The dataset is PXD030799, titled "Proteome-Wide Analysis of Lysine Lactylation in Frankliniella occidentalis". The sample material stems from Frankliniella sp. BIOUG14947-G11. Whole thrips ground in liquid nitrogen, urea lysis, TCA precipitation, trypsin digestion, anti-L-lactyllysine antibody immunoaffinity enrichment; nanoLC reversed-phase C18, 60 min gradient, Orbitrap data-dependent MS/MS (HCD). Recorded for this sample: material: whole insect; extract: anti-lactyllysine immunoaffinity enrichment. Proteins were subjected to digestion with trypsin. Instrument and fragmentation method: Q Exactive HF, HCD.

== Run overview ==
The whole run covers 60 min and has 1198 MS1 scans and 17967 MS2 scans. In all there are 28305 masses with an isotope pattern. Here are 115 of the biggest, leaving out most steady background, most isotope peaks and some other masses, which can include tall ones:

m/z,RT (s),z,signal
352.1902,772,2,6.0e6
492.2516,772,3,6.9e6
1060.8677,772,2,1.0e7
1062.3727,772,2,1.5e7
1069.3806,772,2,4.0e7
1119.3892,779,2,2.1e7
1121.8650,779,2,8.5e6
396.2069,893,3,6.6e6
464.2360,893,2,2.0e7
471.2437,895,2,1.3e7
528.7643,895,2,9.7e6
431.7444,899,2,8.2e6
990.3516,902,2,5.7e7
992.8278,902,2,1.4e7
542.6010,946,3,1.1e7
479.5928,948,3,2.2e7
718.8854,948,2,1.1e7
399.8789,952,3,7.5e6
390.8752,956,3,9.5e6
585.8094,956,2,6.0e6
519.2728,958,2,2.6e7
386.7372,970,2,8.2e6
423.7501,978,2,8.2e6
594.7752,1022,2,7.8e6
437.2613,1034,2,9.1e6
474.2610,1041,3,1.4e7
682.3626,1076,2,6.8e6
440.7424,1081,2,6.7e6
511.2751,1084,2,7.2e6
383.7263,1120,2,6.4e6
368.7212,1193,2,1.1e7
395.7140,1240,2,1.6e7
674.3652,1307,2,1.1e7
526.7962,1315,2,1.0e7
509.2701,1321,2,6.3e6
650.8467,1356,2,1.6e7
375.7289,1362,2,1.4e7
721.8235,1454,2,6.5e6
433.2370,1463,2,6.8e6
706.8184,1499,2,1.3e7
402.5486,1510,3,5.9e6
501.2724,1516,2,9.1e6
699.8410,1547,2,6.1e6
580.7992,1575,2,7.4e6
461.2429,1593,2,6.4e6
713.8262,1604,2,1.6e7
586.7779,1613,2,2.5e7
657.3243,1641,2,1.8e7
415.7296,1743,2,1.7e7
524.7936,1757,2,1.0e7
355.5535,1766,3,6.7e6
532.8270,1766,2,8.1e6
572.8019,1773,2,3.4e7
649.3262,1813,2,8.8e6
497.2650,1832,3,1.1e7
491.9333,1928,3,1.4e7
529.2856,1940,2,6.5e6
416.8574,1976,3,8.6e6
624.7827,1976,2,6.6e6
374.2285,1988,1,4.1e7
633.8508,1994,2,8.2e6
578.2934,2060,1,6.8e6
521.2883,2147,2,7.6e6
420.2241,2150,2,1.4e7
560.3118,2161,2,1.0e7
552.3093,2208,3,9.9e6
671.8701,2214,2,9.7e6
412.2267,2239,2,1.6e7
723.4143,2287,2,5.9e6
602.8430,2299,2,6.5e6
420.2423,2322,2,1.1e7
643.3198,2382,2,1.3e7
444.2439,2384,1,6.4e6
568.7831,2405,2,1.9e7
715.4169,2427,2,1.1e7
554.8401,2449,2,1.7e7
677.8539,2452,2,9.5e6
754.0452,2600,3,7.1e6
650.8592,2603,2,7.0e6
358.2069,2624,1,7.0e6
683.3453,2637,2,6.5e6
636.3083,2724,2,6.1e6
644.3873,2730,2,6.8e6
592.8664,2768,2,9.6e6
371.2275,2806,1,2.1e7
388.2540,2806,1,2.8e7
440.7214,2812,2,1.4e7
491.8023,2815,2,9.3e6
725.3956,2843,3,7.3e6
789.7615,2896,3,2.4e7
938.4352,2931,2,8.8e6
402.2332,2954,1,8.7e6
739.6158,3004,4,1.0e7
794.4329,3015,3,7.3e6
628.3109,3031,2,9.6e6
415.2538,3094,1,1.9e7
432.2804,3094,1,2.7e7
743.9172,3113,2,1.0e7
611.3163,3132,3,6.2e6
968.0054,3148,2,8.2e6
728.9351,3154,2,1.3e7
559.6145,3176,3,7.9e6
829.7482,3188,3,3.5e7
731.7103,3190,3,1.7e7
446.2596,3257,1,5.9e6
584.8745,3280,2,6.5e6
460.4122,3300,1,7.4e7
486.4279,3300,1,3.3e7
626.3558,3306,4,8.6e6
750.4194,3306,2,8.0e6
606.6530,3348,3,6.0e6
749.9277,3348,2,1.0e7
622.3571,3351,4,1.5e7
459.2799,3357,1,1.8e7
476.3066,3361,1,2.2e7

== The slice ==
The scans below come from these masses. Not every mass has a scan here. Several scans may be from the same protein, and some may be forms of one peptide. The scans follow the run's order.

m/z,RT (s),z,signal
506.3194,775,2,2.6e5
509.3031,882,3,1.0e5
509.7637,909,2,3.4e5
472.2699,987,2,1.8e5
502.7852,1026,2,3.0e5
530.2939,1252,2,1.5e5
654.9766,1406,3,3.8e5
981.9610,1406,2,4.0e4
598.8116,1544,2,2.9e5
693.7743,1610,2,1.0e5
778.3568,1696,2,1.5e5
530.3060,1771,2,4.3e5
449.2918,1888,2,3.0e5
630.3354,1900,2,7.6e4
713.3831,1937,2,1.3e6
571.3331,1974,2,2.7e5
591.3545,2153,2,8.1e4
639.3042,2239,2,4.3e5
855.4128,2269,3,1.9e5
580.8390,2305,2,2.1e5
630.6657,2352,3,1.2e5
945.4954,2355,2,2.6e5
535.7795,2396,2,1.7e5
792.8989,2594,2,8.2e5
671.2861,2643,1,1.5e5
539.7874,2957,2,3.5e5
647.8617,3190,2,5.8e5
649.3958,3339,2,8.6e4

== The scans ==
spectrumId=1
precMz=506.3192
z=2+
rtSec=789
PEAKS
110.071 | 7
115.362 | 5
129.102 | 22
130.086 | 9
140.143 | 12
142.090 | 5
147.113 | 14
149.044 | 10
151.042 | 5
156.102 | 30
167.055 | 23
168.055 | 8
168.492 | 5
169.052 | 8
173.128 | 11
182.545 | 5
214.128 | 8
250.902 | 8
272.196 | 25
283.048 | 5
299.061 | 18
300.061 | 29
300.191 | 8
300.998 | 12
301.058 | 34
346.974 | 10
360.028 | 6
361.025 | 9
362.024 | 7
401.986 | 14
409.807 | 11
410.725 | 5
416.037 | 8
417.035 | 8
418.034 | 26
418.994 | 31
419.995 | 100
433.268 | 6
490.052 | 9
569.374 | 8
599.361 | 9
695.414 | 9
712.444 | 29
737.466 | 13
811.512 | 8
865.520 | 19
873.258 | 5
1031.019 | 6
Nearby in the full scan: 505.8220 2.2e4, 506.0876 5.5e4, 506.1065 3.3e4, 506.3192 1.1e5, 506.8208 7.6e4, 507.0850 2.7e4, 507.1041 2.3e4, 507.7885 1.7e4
Ion assignments: y_1-H2O (129.102); y_1-NH3 (130.086); y_1 (147.113); a_1 (173.128); a_2 (272.196); b_2 (300.191); b_7²⁺ (433.268); b_4 (569.374); y_5 (599.361); y_6-NH3 (695.414); y_6 (712.444); b_6 (737.466); y_7 (811.512); b_7 (865.520)
Candidates:
* K(lac)VLRPAQK - 90%
Source protein: 60S ribosomal protein L4 (LOC113205950, A0A6J1SE25, Frankliniella occidentalis)

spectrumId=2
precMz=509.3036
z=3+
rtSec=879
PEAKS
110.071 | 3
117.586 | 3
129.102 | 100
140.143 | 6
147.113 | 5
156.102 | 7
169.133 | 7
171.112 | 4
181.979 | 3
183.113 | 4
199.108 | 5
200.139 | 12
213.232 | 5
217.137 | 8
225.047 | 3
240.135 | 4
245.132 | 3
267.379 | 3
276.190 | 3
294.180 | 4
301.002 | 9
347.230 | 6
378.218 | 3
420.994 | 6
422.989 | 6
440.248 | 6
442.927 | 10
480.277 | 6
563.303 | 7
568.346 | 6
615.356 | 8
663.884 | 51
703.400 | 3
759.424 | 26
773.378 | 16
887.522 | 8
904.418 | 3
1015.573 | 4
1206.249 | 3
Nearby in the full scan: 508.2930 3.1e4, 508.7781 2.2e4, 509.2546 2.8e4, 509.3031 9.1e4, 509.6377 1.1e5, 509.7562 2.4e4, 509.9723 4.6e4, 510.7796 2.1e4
Ion assignments: y_1-H2O (129.102); y_1 (147.113); b_2-NH3 (183.113); b_2 (200.139); y_2 (347.230); internal-PTLQ (440.248); y_11³⁺ (442.927); y_4 (563.303); internal-PTLQK (568.346); y_10²⁺ (615.356); y_11²⁺ (663.884); y_6 (759.424); y_7 (887.522); y_8 (1015.573)
Candidates:
* AKPTLQKPVSEK(lac)K - 90%
Source protein: 60S ribosomal protein L4 (LOC113205950, A0A6J1SE25, Frankliniella occidentalis)

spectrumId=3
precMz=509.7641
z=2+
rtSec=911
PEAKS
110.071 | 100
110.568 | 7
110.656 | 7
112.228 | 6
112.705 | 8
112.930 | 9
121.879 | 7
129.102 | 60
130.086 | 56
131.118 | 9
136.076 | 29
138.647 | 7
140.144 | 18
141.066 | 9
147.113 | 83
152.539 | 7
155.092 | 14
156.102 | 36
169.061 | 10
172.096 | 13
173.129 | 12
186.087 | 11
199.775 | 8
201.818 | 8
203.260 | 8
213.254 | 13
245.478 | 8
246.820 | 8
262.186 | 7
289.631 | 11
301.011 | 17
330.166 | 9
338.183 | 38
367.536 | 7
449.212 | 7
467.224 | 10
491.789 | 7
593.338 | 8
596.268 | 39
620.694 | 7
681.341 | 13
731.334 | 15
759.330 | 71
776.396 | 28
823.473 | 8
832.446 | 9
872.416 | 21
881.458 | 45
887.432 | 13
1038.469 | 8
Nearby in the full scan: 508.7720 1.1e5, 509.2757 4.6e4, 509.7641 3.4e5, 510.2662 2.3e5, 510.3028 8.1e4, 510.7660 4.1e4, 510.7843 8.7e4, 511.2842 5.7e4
Ion assignments: H immonium (110.071); y_1-H2O (129.102); y_1-NH3 (130.086); Y immonium (136.076); y_1 (147.113); b_4-H2O²⁺ (289.631); internal-K(lac)E (330.166); b_2 (338.183); b_3-H2O (449.212); b_3 (467.224); b_4 (596.268); y_5 (681.341); a_5 (731.334); b_5 (759.330); b_6 (872.416); y_6 (881.458)
Candidates:
* HK(lac)EEYIK - 90%
Source protein: Cytosolic non-specific dipeptidase (LOC113203520, A0A6J1S5L1, Frankliniella occidentalis)

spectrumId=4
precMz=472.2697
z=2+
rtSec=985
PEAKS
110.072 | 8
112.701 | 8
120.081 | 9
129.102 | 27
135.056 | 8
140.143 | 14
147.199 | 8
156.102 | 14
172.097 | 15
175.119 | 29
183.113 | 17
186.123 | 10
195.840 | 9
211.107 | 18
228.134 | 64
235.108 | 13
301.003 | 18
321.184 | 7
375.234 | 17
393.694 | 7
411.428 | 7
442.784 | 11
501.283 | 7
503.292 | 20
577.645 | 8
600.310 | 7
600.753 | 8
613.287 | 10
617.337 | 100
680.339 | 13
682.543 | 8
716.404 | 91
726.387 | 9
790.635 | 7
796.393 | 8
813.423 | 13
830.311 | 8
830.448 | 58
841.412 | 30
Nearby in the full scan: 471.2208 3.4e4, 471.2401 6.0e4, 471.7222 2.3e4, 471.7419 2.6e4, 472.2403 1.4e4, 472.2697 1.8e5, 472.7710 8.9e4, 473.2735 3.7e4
Ion assignments: y_1 (175.119); b_2-NH3 (211.107); b_2 (228.134); y_2 (375.234); y_3 (503.292); y_4-NH3 (600.310); y_4 (617.337); y_5 (716.404); y_6-NH3 (813.423); y_6 (830.448)
Candidates:
* INVNQK(lac)R - 90%
Source protein: 60S ribosomal protein L4 (LOC113205950, A0A6J1SE25, Frankliniella occidentalis)

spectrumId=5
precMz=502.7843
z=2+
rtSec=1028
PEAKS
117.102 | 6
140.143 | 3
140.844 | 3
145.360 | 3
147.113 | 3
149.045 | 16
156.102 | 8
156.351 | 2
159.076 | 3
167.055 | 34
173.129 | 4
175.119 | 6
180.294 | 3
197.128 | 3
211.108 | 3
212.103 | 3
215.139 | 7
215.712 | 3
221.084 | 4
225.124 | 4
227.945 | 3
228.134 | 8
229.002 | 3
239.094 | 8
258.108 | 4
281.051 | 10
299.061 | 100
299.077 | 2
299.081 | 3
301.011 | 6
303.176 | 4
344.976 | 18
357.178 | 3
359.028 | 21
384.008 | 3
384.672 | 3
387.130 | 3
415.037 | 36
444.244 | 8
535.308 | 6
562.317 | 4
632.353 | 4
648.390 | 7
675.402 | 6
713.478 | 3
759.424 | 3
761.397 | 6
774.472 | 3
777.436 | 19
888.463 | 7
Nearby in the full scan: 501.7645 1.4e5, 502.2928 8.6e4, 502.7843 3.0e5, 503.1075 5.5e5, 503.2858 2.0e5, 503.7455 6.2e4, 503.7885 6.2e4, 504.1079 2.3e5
Ion assignments: y_1 (147.113); b_2-NH3 (211.108); b_2 (228.134); b_3 (357.178); y_7-H2O²⁺ (444.244); y_4 (535.308); y_5 (648.390); y_6-H2O (759.424); y_6 (777.436); y_7-NH3 (888.463)
Candidates:
* VQEISK(lac)TK - 85%
Source protein: 60S ribosomal protein L4 (LOC113205950, A0A6J1SE25, Frankliniella occidentalis)

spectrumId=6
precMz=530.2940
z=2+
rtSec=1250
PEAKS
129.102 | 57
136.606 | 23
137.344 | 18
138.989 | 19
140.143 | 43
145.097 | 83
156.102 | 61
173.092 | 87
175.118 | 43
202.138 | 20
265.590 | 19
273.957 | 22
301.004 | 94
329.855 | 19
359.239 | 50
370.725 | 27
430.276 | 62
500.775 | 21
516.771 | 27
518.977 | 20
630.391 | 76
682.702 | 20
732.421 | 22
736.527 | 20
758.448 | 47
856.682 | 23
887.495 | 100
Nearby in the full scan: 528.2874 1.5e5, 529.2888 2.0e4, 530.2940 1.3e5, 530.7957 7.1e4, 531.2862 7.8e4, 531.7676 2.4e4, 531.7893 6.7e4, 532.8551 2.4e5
Ion assignments: a_2 (145.097); b_2 (173.092); y_1 (175.118); y_3 (359.239); y_4 (430.276); y_5 (630.391); y_6 (758.448); y_7 (887.495)
Candidates:
* TAEQK(lac)AALR - 90%
Source protein: 60S ribosomal protein L4 (LOC113205950, A0A6J1SE25, Frankliniella occidentalis)

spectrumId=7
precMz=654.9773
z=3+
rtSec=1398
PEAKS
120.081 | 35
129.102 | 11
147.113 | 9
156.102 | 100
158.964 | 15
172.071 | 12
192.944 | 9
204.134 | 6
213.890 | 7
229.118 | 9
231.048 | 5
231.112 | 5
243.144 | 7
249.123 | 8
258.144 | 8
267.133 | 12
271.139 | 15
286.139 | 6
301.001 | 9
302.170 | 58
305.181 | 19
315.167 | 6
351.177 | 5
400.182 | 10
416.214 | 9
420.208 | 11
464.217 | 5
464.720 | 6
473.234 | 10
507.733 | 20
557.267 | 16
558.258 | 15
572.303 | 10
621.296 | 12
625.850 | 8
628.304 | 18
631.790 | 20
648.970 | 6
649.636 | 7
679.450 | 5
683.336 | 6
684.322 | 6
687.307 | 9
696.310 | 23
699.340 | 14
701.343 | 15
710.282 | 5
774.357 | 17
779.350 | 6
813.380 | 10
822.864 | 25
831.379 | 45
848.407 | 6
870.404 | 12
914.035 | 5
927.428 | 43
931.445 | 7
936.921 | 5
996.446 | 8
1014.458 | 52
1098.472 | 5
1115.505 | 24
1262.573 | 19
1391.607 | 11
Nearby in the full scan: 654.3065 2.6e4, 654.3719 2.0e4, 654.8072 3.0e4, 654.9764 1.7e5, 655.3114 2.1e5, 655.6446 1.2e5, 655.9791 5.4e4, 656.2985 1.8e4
Ion assignments: F immonium (120.081); y_1-H2O (129.102); y_1 (147.113); internal-NG (172.071); y_2 (204.134); internal-VE (229.118); internal-FT-H2O (231.112); internal-FT (249.123); internal-NGV (271.139); internal-GVE (286.139); b_2 (302.170); y_3 (305.181); internal-K(lac)N (315.167); b_6²⁺ (351.177); internal-NGVE (400.182); b_3 (416.214); y_4 (420.208); y_10²⁺ (464.217); y_10²⁺ M+1 (464.720); b_4 (473.234); y_11²⁺ (507.733); y_5 (557.267); y_12²⁺ (558.258); b_5 (572.303); y_18³⁺ (621.296); y_6 (628.304); y_13²⁺ (631.790); prec-H2O³⁺ (648.970); b_6-H2O (683.336); b_6-NH3 (684.322); y_14-H2O²⁺ (687.307); y_14²⁺ (696.310); y_7 (699.340); b_6 (701.343); y_16²⁺ (774.357); y_8 (813.380); y_17-NH3²⁺ (822.864); y_17²⁺ (831.379); b_7 (848.407); y_9 (870.404); y_10 (927.428); y_11-H2O (996.446); y_11 (1014.458); y_12-NH3 (1098.472); y_12 (1115.505); y_13 (1262.573); y_14 (1391.607)
Candidates:
* TK(lac)NGVEFTSGGNAAHDTGK - 90%
Source protein: Voltage-dependent anion-selective channel (LOC113202320, A0A6J1RZA3, Frankliniella occidentalis)

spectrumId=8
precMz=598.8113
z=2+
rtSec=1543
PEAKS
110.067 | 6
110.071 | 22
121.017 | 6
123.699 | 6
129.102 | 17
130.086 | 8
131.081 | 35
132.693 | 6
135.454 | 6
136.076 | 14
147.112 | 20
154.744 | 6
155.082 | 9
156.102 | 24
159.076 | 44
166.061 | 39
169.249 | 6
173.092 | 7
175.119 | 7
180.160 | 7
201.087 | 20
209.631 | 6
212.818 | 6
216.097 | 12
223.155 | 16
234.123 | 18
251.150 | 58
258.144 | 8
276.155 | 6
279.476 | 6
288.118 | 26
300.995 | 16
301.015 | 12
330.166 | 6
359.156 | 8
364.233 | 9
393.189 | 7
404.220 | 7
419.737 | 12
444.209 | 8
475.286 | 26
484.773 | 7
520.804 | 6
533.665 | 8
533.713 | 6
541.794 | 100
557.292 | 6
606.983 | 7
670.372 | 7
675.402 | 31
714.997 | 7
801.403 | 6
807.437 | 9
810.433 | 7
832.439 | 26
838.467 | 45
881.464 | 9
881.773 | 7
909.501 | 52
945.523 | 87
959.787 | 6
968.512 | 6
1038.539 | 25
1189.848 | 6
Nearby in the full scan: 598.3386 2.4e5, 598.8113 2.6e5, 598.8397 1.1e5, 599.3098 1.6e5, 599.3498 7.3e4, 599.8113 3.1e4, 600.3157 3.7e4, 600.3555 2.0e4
Ion assignments: y_1-H2O (129.102); y_1-NH3 (130.086); a_2 (131.081); Y immonium (136.076); y_1 (147.112); b_2 (159.076); internal-SGA (216.097); b_3 (288.118); b_4 (359.156); y_7²⁺ (419.737); y_5 (475.286); y_6 (675.402); y_7 (838.467); y_8 (909.501); y_9 (1038.539)
Candidates:
* SAEAYK(lac)SGAIK - 90%
Source protein: acetyl-CoA C-acetyltransferase (LOC113211280, A0A6J1SVT5, Frankliniella occidentalis)

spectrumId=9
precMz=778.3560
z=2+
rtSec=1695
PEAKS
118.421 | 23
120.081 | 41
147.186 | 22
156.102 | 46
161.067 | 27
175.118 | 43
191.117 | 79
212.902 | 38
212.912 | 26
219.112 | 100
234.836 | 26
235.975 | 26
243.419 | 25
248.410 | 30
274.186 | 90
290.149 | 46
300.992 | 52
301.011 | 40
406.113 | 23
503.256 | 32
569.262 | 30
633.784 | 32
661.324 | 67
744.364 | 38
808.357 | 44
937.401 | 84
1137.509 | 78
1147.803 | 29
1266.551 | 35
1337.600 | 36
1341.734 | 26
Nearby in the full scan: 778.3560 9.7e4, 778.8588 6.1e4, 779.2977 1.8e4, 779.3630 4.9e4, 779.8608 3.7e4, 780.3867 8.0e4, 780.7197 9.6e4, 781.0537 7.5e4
Ion assignments: F immonium (120.081); y_1 (175.118); a_2 (191.117); b_2 (219.112); y_2 (274.186); b_3 (290.149); y_4 (503.256); y_9²⁺ (569.262); y_10²⁺ (633.784); y_6 (661.324); y_7-CH4SO (744.364); y_7 (808.357); y_8 (937.401); y_9 (1137.509); y_10 (1266.551); y_11 (1337.600)
Candidates:
* AFAEK(lac)EM(ox)GTNDVR - 90%
Source protein: Large ribosomal subunit protein eL31 (LOC113217889, A0A6J1TLV1, Frankliniella occidentalis)

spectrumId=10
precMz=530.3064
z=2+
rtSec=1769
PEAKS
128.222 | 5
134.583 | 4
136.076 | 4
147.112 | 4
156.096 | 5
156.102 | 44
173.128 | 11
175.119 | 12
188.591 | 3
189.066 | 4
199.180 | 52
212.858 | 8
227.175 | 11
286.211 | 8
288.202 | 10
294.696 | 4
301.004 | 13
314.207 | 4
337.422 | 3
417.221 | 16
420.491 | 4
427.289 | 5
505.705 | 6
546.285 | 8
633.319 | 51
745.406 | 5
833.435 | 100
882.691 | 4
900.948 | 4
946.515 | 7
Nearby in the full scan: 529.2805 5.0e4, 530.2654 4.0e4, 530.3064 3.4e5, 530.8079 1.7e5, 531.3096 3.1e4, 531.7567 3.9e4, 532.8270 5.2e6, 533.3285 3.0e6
Ion assignments: y_1 (175.119); a_2 (199.180); b_2 (227.175); internal-IK(lac)-CO (286.211); y_2 (288.202); internal-IK(lac) (314.207); y_6²⁺ (417.221); b_3 (427.289); y_4 (546.285); y_5 (633.319); y_6 (833.435); y_7 (946.515)
Candidates:
* LIK(lac)SEEIR - 90%
Source protein: 60S ribosomal protein L4 (LOC113205950, A0A6J1SE25, Frankliniella occidentalis)

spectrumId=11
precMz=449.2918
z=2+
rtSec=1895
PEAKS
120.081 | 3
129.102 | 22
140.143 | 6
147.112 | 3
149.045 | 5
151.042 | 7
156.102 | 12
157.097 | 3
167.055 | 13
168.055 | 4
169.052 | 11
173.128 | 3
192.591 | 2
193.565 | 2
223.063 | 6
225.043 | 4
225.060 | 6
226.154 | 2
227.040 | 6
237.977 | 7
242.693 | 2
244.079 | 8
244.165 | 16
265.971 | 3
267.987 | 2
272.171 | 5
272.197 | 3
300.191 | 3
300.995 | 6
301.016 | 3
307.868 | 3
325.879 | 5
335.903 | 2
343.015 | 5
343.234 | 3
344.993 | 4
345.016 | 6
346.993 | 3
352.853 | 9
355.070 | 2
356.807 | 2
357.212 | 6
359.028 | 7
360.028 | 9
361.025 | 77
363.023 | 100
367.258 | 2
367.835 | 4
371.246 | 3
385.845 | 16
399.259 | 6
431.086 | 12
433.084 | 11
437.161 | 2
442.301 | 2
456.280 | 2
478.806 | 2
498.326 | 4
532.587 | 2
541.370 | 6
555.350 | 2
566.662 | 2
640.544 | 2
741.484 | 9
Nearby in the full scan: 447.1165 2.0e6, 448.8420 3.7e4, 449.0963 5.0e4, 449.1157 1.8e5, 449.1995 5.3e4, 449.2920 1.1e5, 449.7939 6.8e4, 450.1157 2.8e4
Ion assignments: a_2 (129.102); y_1 (147.112); b_2 (157.097); y_2-H2O (226.154); y_2 (244.165); y_3 (343.234); b_3 (357.212); y_6²⁺ (371.246); y_4 (442.301); b_4 (456.280); y_5 (541.370); b_5 (555.350); y_6 (741.484)
Candidates:
* GVK(lac)VVVPK - 40%
Source protein: 60S ribosomal protein L4 (LOC113205950, A0A6J1SE25, Frankliniella occidentalis), if the peptide is right

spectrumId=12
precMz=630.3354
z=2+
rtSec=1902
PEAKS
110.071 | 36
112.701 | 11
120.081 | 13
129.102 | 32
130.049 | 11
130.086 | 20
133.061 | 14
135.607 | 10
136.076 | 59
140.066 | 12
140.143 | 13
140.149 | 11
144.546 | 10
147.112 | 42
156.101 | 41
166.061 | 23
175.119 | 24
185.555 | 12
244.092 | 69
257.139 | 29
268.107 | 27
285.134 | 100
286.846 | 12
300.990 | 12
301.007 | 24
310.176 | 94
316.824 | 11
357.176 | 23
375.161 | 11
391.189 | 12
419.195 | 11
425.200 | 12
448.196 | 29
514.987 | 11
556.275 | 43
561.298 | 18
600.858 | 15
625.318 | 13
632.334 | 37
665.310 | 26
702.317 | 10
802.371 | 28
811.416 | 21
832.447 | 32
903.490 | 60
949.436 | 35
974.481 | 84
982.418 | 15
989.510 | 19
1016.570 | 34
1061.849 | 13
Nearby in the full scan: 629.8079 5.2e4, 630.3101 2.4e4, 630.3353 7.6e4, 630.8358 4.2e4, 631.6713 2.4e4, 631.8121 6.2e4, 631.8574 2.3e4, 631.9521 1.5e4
Ion assignments: y_1 (175.119); b_2 (244.092); b_3 (357.176); y_3 (391.189); y_5 (561.298); y_6 (632.334); y_7 (832.447); y_8 (903.490); y_9 (1016.570)
Candidates:
* DQIAK(lac)AAVSER - 90%
Source protein: Endoplasmin (LOC113208166, A0A6J1SND9, Frankliniella occidentalis)

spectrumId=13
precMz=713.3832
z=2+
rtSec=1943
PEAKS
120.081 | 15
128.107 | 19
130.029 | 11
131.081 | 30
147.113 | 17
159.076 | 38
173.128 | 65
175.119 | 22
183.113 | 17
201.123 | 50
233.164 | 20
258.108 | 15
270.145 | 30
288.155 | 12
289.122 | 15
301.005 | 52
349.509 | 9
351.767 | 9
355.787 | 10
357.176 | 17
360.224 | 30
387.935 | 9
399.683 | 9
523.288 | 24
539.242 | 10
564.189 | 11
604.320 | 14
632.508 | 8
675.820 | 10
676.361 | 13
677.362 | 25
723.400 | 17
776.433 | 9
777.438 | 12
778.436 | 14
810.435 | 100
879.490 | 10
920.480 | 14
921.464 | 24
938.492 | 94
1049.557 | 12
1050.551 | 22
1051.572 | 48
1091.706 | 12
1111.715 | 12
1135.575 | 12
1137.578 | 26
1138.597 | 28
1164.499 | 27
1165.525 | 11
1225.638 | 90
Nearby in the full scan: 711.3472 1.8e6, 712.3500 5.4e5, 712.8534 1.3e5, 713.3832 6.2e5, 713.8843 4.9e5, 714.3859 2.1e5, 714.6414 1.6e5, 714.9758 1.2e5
Ion assignments: y_1 (147.113); a_2 (173.128); b_2-H2O (183.113); b_2 (201.123); b_3-H2O (270.145); b_3 (288.155); b_4-H2O (357.176); y_3 (360.224); y_4 (523.288); y_10-H2O²⁺ (604.320); y_5 (723.400); y_6 (810.435); y_7-H2O (920.480); y_7-NH3 (921.464); y_7 (938.492); y_8 (1051.572); y_9 (1138.597); y_10 (1225.638)
Candidates:
* VTSSLQSK(lac)YNVK - 90%
Source protein: Voltage-dependent anion-selective channel (LOC113202320, A0A6J1RZA3, Frankliniella occidentalis)

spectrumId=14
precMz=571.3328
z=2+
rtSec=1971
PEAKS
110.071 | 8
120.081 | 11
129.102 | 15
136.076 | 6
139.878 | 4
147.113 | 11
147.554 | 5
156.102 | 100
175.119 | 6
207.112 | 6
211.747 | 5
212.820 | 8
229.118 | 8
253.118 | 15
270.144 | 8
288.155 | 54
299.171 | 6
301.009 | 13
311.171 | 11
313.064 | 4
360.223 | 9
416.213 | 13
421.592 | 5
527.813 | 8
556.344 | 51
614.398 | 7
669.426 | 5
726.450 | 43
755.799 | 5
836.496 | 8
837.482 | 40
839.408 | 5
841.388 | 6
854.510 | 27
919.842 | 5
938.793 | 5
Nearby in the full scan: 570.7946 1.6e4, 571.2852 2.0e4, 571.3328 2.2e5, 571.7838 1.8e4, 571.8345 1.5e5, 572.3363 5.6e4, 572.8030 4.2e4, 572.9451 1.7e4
Ion assignments: y_1-H2O (129.102); y_1 (147.113); b_2-H2O (270.144); b_2 (288.155); internal-QGL (299.171); internal-PVN (311.171); y_3 (360.223); b_3 (416.213); y_9²⁺ (527.813); y_5 (556.344); y_6 (669.426); y_7 (726.450); y_8-NH3 (837.482); y_8 (854.510)
Candidates:
* SK(lac)QGLPVNVK - 90%
Source protein: Cytosolic non-specific dipeptidase (LOC113203520, A0A6J1S5L1, Frankliniella occidentalis)

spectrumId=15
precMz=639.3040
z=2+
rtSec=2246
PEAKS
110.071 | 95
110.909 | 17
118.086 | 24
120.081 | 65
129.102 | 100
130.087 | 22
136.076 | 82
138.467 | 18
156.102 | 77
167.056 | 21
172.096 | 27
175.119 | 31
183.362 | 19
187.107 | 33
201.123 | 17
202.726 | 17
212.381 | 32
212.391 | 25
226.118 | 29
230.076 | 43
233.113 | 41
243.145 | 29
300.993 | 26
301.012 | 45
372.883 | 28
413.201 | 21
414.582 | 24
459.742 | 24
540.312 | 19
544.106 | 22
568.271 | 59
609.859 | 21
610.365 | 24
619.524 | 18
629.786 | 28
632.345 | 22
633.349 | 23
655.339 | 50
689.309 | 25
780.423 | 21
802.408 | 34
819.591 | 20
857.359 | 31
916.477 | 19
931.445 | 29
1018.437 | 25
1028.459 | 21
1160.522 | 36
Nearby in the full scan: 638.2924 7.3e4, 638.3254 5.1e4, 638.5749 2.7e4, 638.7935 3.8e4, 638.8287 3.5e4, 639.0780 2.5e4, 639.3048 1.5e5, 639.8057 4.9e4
Ion assignments: y_1 (118.086); F immonium (120.081); b_2-NH3 (226.118); y_2 (233.113); b_2 (243.145); internal-PK(lac)D (413.201); b_4 (540.312); b_5 (655.339); internal-PK(lac)DFE (689.309); b_6 (802.408); b_7 (931.445); y_8-NH3 (1018.437); b_8-NH3 (1028.459); b_9 (1160.522)
Candidates:
* KNPK(lac)DFENDV - 90%
Source protein: Cytochrome b-c1 complex subunit 8 (LOC113205591, A0A6J1S7P2, Frankliniella occidentalis)

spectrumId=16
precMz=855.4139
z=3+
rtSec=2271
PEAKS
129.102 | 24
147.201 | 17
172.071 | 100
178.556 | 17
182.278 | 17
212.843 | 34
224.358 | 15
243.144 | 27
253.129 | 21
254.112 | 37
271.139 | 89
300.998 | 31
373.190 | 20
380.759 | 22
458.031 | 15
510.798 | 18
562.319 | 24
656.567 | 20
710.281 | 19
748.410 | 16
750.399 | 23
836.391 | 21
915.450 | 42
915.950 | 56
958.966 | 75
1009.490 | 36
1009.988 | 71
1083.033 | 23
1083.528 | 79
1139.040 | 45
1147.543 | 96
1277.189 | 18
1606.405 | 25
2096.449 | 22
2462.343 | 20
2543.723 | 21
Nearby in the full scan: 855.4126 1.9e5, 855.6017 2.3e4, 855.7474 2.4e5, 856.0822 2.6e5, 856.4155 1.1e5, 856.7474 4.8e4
Ion assignments: y_1-H2O (129.102); b_2 (172.071); a_3 (243.144); b_3-H2O (253.129); b_3-NH3 (254.112); b_3 (271.139); y_5 (562.319); y_7 (750.399); y_18²⁺ (915.450); y_18²⁺ M+1 (915.950); y_19²⁺ (958.966); y_20²⁺ (1009.490); y_20²⁺ M+1 (1009.988); y_21²⁺ (1083.033); y_22-NH3²⁺ (1139.040); y_22²⁺ (1147.543)
Candidates:
* NGVEFTSGGNAAHDTGK(lac)VTSSLQSK - 25%
Source protein: Voltage-dependent anion-selective channel (LOC113202320, A0A6J1RZA3, Frankliniella occidentalis), if the peptide is right

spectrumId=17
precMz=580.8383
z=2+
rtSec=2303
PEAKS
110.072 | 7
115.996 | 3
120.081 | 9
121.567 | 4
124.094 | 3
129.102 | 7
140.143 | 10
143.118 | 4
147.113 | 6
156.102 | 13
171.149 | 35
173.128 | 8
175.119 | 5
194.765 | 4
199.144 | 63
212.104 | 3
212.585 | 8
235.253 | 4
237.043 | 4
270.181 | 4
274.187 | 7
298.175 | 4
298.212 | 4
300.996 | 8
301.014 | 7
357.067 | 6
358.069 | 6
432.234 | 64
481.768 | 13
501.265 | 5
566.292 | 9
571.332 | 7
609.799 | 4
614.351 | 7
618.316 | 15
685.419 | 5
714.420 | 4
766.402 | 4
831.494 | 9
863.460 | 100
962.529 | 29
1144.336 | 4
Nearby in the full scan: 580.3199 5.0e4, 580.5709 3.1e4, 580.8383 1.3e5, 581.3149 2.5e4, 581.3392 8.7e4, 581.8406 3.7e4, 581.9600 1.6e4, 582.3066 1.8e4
Ion assignments: a_2 (171.149); y_1 (175.119); b_2 (199.144); internal-PK(lac)-CO (270.181); y_2 (274.187); internal-PK(lac) (298.175); b_3 (298.212); y_6²⁺ (432.234); y_7²⁺ (481.768); y_4 (566.292); y_5 (766.402); y_6 (863.460); y_7 (962.529)
Candidates:
* VVVPK(lac)YEVR - 90%
Source protein: 60S ribosomal protein L4 (LOC113205950, A0A6J1SE25, Frankliniella occidentalis)

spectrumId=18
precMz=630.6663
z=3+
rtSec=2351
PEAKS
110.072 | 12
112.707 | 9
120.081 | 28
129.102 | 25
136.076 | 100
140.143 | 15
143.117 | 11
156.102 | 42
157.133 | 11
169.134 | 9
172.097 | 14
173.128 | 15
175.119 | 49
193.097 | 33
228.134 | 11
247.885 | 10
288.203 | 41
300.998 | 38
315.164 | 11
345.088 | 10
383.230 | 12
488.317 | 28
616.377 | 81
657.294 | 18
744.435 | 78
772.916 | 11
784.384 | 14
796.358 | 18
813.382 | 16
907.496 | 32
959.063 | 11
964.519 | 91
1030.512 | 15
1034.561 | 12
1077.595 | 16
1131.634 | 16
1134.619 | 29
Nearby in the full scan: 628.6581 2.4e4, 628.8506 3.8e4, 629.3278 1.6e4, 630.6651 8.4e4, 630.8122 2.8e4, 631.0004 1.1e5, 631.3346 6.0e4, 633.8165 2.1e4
Ion assignments: Y immonium (136.076); y_1 (175.119); internal-QV (228.134); y_2 (288.203); internal-SQV (315.164); y_3 (488.317); y_4 (616.377); b_6 (657.294); y_5 (744.435); y_13-H2O²⁺ (772.916); b_8-NH3 (796.358); b_8 (813.382); y_6 (907.496); y_7 (964.519); y_8 (1077.595); y_9 (1134.619)
Candidates:
* VNNNSQVGLGYQQK(lac)LR - 90%
Source protein: Voltage-dependent anion-selective channel (LOC113202320, A0A6J1RZA3, Frankliniella occidentalis)

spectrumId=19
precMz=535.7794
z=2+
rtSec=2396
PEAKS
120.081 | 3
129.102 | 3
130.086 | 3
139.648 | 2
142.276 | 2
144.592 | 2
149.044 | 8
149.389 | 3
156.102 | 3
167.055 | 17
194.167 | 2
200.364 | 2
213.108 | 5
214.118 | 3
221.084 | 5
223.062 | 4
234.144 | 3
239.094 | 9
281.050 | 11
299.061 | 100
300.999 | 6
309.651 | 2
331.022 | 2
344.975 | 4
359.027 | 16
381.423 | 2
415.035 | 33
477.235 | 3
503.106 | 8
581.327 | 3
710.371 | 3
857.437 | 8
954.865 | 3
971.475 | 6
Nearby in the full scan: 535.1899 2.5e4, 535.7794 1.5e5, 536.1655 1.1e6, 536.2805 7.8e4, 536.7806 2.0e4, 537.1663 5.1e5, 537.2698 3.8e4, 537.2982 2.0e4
Ion assignments: F immonium (120.081); y_1-H2O (129.102); y_1-NH3 (130.086); b_2 (214.118); y_2 (234.144); y_7-H2O²⁺ (477.235); y_4 (581.327); y_5 (710.371); y_6 (857.437); y_7 (971.475)
Candidates:
* VNFEK(lac)FSK - 40%
Source protein: acetyl-CoA C-acetyltransferase (LOC113211280, A0A6J1SVT5, Frankliniella occidentalis), if the peptide is right

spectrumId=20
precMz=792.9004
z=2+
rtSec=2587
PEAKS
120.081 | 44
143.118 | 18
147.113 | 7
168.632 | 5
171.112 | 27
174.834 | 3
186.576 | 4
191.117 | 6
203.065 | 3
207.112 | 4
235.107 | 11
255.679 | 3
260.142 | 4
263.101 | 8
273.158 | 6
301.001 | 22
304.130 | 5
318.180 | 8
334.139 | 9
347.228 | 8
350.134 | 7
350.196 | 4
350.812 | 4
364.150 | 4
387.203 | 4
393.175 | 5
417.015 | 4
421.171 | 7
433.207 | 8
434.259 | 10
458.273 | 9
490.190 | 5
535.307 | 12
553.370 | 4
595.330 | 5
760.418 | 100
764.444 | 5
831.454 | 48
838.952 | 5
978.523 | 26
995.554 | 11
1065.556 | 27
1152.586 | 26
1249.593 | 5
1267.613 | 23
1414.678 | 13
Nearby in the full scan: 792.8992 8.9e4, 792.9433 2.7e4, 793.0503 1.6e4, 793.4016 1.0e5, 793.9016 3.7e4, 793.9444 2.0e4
Ion assignments: F immonium (120.081); a_2 (143.118); y_1 (147.113); b_2 (171.112); internal-DS (203.065); internal-SF-CO (207.112); internal-SF (235.107); internal-FD (263.101); b_3 (318.180); internal-AFD (334.139); y_2 (347.228); internal-FDS (350.134); internal-SSFA (393.175); internal-AFDS (421.171); b_4 (433.207); y_3 (434.259); y_4 (535.307); y_6 (760.418); y_7 (831.454); y_8 (978.523); y_9 (1065.556); y_10 (1152.586); y_11-H2O (1249.593); y_11 (1267.613); y_12 (1414.678)
Candidates:
* VAFDSSFAPQTSK(lac)K - 90%
Source protein: Voltage-dependent anion-selective channel (LOC113202320, A0A6J1RZA3, Frankliniella occidentalis)

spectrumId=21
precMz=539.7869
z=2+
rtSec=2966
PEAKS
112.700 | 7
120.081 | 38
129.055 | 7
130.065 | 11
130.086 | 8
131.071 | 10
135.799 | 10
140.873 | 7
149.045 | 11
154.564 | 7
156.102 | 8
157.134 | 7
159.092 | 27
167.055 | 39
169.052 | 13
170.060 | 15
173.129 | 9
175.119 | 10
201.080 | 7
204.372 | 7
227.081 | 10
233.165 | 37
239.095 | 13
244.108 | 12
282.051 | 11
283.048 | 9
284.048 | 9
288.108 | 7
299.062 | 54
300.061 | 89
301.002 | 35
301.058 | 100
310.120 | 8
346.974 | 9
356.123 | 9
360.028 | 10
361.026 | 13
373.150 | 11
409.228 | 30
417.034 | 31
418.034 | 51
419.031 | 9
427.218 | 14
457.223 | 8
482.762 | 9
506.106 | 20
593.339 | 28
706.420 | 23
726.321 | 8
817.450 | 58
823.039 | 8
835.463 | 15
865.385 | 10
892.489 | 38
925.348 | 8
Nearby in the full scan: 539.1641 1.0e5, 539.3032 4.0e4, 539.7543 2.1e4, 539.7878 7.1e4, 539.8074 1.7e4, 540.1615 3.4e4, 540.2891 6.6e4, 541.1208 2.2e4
Ion assignments: F immonium (120.081); W immonium (159.092); y_1 (175.119); b_2 (244.108); b_3 (373.150); y_6-H2O²⁺ (409.228); y_4 (593.339); y_5 (706.420); y_6-H2O (817.450); y_6 (835.463); y_7 (892.489)
Candidates:
* WGELAK(lac)FR - 90%
Source protein: Cytochrome b-c1 complex subunit 8 (LOC113205591, A0A6J1S7P2, Frankliniella occidentalis)

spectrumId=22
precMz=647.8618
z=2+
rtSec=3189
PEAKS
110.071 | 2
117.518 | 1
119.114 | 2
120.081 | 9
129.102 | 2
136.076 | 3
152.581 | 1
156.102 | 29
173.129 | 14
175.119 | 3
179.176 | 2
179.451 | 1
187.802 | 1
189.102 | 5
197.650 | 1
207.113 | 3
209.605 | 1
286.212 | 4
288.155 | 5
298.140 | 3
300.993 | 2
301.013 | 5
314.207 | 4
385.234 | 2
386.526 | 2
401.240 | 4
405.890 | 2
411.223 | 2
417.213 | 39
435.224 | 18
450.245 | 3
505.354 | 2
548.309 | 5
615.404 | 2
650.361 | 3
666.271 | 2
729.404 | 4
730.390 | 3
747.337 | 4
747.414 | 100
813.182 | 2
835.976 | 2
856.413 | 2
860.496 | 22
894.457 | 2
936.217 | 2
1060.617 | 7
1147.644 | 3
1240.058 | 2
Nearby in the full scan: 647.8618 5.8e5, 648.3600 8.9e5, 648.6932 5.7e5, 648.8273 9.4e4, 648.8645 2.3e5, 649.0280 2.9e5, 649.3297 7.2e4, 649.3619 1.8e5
Ion assignments: F immonium (120.081); y_1 (175.119); a_2 (207.113); internal-K(lac)L-CO (286.212); internal-SK(lac) (288.155); internal-K(lac)L (314.207); internal-SK(lac)L (401.240); b_3-H2O (417.213); b_3 (435.224); y_3 (450.245); b_4 (548.309); y_5 (650.361); y_6-H2O (729.404); y_6-NH3 (730.390); y_6 (747.414); y_7 (860.496); y_8 (1060.617); y_9 (1147.644)
Candidates:
* FSK(lac)LPTVFQR - 90%
Source protein: acetyl-CoA C-acetyltransferase (LOC113211280, A0A6J1SVT5, Frankliniella occidentalis)

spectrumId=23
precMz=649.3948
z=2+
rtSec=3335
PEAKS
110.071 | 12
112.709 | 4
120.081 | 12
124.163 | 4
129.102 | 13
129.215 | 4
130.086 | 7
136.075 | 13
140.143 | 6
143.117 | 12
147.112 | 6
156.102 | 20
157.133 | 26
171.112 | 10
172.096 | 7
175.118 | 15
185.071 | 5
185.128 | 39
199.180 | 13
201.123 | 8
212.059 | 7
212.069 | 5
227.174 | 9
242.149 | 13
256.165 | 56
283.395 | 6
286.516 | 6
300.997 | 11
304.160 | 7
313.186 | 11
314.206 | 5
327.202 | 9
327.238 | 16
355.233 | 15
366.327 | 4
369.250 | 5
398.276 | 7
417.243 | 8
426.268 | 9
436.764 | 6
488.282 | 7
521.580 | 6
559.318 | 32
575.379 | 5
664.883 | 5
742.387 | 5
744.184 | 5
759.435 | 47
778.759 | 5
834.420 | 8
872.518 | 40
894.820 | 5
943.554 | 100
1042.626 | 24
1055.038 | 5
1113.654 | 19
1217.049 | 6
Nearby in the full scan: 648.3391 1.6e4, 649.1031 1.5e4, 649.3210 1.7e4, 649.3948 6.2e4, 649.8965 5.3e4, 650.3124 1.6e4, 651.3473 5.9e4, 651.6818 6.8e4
Ion assignments: internal-AV-CO (143.117); a_2 (157.133); internal-AV (171.112); y_1 (175.118); b_2 (185.128); internal-AAV (242.149); b_3 (256.165); y_2 (304.160); internal-AAVA (313.186); internal-IK(lac) (314.206); a_4 (327.238); b_4 (355.233); a_5 (398.276); y_3 (417.243); b_5 (426.268); y_7²⁺ (436.764); y_4 (488.282); y_5 (559.318); y_6 (759.435); y_7 (872.518); y_8 (943.554); y_9 (1042.626); y_10 (1113.654)
Candidates:
* LAAVAIK(lac)AALER - 90%
Source protein: acetyl-CoA C-acetyltransferase (LOC113211280, A0A6J1SVT5, Frankliniella occidentalis)

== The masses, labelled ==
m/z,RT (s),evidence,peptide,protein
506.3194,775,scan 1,K(lac)VLRPAQK,60S ribosomal protein L4 (A0A6J1SE25)
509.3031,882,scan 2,AKPTLQKPVSEK(lac)K,60S ribosomal protein L4 (A0A6J1SE25)
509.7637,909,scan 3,HK(lac)EEYIK,Cytosolic non-specific dipeptidase (A0A6J1S5L1)
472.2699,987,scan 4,INVNQK(lac)R,60S ribosomal protein L4 (A0A6J1SE25)
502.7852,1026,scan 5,VQEISK(lac)TK,60S ribosomal protein L4 (A0A6J1SE25)
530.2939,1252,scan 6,TAEQK(lac)AALR,60S ribosomal protein L4 (A0A6J1SE25)
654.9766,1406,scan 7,TK(lac)NGVEFTSGGNAAHDTGK,Voltage-dependent anion-selective channel (A0A6J1RZA3)
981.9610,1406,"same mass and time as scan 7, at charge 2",TK(lac)NGVEFTSGGNAAHDTGK,Voltage-dependent anion-selective channel (A0A6J1RZA3)
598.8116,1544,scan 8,SAEAYK(lac)SGAIK,acetyl-CoA C-acetyltransferase (A0A6J1SVT5)
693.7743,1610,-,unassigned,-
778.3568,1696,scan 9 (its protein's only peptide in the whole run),AFAEK(lac)EM(ox)GTNDVR,Large ribosomal subunit protein eL31 (A0A6J1TLV1) (rests on one peptide)
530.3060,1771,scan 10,LIK(lac)SEEIR,60S ribosomal protein L4 (A0A6J1SE25)
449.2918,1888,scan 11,GVK(lac)VVVPK (only a guess),"60S ribosomal protein L4 (A0A6J1SE25), if the peptide is right"
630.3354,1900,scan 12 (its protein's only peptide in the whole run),DQIAK(lac)AAVSER,Endoplasmin (A0A6J1SND9) (rests on one peptide)
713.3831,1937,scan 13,VTSSLQSK(lac)YNVK,Voltage-dependent anion-selective channel (A0A6J1RZA3)
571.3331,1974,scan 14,SK(lac)QGLPVNVK,Cytosolic non-specific dipeptidase (A0A6J1S5L1)
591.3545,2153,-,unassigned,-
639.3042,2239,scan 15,KNPK(lac)DFENDV,Cytochrome b-c1 complex subunit 8 (A0A6J1S7P2)
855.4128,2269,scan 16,NGVEFTSGGNAAHDTGK(lac)VTSSLQSK (only a guess),"Voltage-dependent anion-selective channel (A0A6J1RZA3), if the peptide is right"
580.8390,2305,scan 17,VVVPK(lac)YEVR,60S ribosomal protein L4 (A0A6J1SE25)
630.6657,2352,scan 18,VNNNSQVGLGYQQK(lac)LR,Voltage-dependent anion-selective channel (A0A6J1RZA3)
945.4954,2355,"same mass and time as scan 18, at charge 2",VNNNSQVGLGYQQK(lac)LR,Voltage-dependent anion-selective channel (A0A6J1RZA3)
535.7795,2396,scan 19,VNFEK(lac)FSK (only a guess),"acetyl-CoA C-acetyltransferase (A0A6J1SVT5), if the peptide is right"
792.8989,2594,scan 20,VAFDSSFAPQTSK(lac)K,Voltage-dependent anion-selective channel (A0A6J1RZA3)
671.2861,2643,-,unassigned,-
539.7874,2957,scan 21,WGELAK(lac)FR,Cytochrome b-c1 complex subunit 8 (A0A6J1S7P2)
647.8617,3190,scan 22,FSK(lac)LPTVFQR,acetyl-CoA C-acetyltransferase (A0A6J1SVT5)
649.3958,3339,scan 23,LAAVAIK(lac)AALER,acetyl-CoA C-acetyltransferase (A0A6J1SVT5)

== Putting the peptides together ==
- Scans 1, 2, 4, 5, 6, 10 and 17: 7 peptides of 60S ribosomal protein L4 (LOC113205950, A0A6J1SE25, Frankliniella occidentalis). These scans cover residues 117-123, 160-167, 294-309, 364-372 and 394-415 of its 425 residues. Scan 11 may belong here too.
- Scans 3 and 14: 2 peptides of Cytosolic non-specific dipeptidase (LOC113203520, A0A6J1S5L1, Frankliniella occidentalis). These scans cover residues 17-23 and 153-162 of its 476 residues.
- Scans 7, 13, 18 and 20: 4 peptides of Voltage-dependent anion-selective channel (LOC113202320, A0A6J1RZA3, Frankliniella occidentalis). These scans cover residues 34-64, 96-109 and 236-251 of its 282 residues. Scan 16 may belong here too.
- Scans 8, 22 and 23: 3 peptides of acetyl-CoA C-acetyltransferase (LOC113211280, A0A6J1SVT5, Frankliniella occidentalis). These scans cover residues 58-69, 213-223 and 256-265 of its 513 residues. Scan 19 may belong here too.
- Scans 15 and 21: 2 peptides of Cytochrome b-c1 complex subunit 8 (LOC113205591, A0A6J1S7P2, Frankliniella occidentalis). These scans cover residues 12-19 and 80-89 of its 89 residues.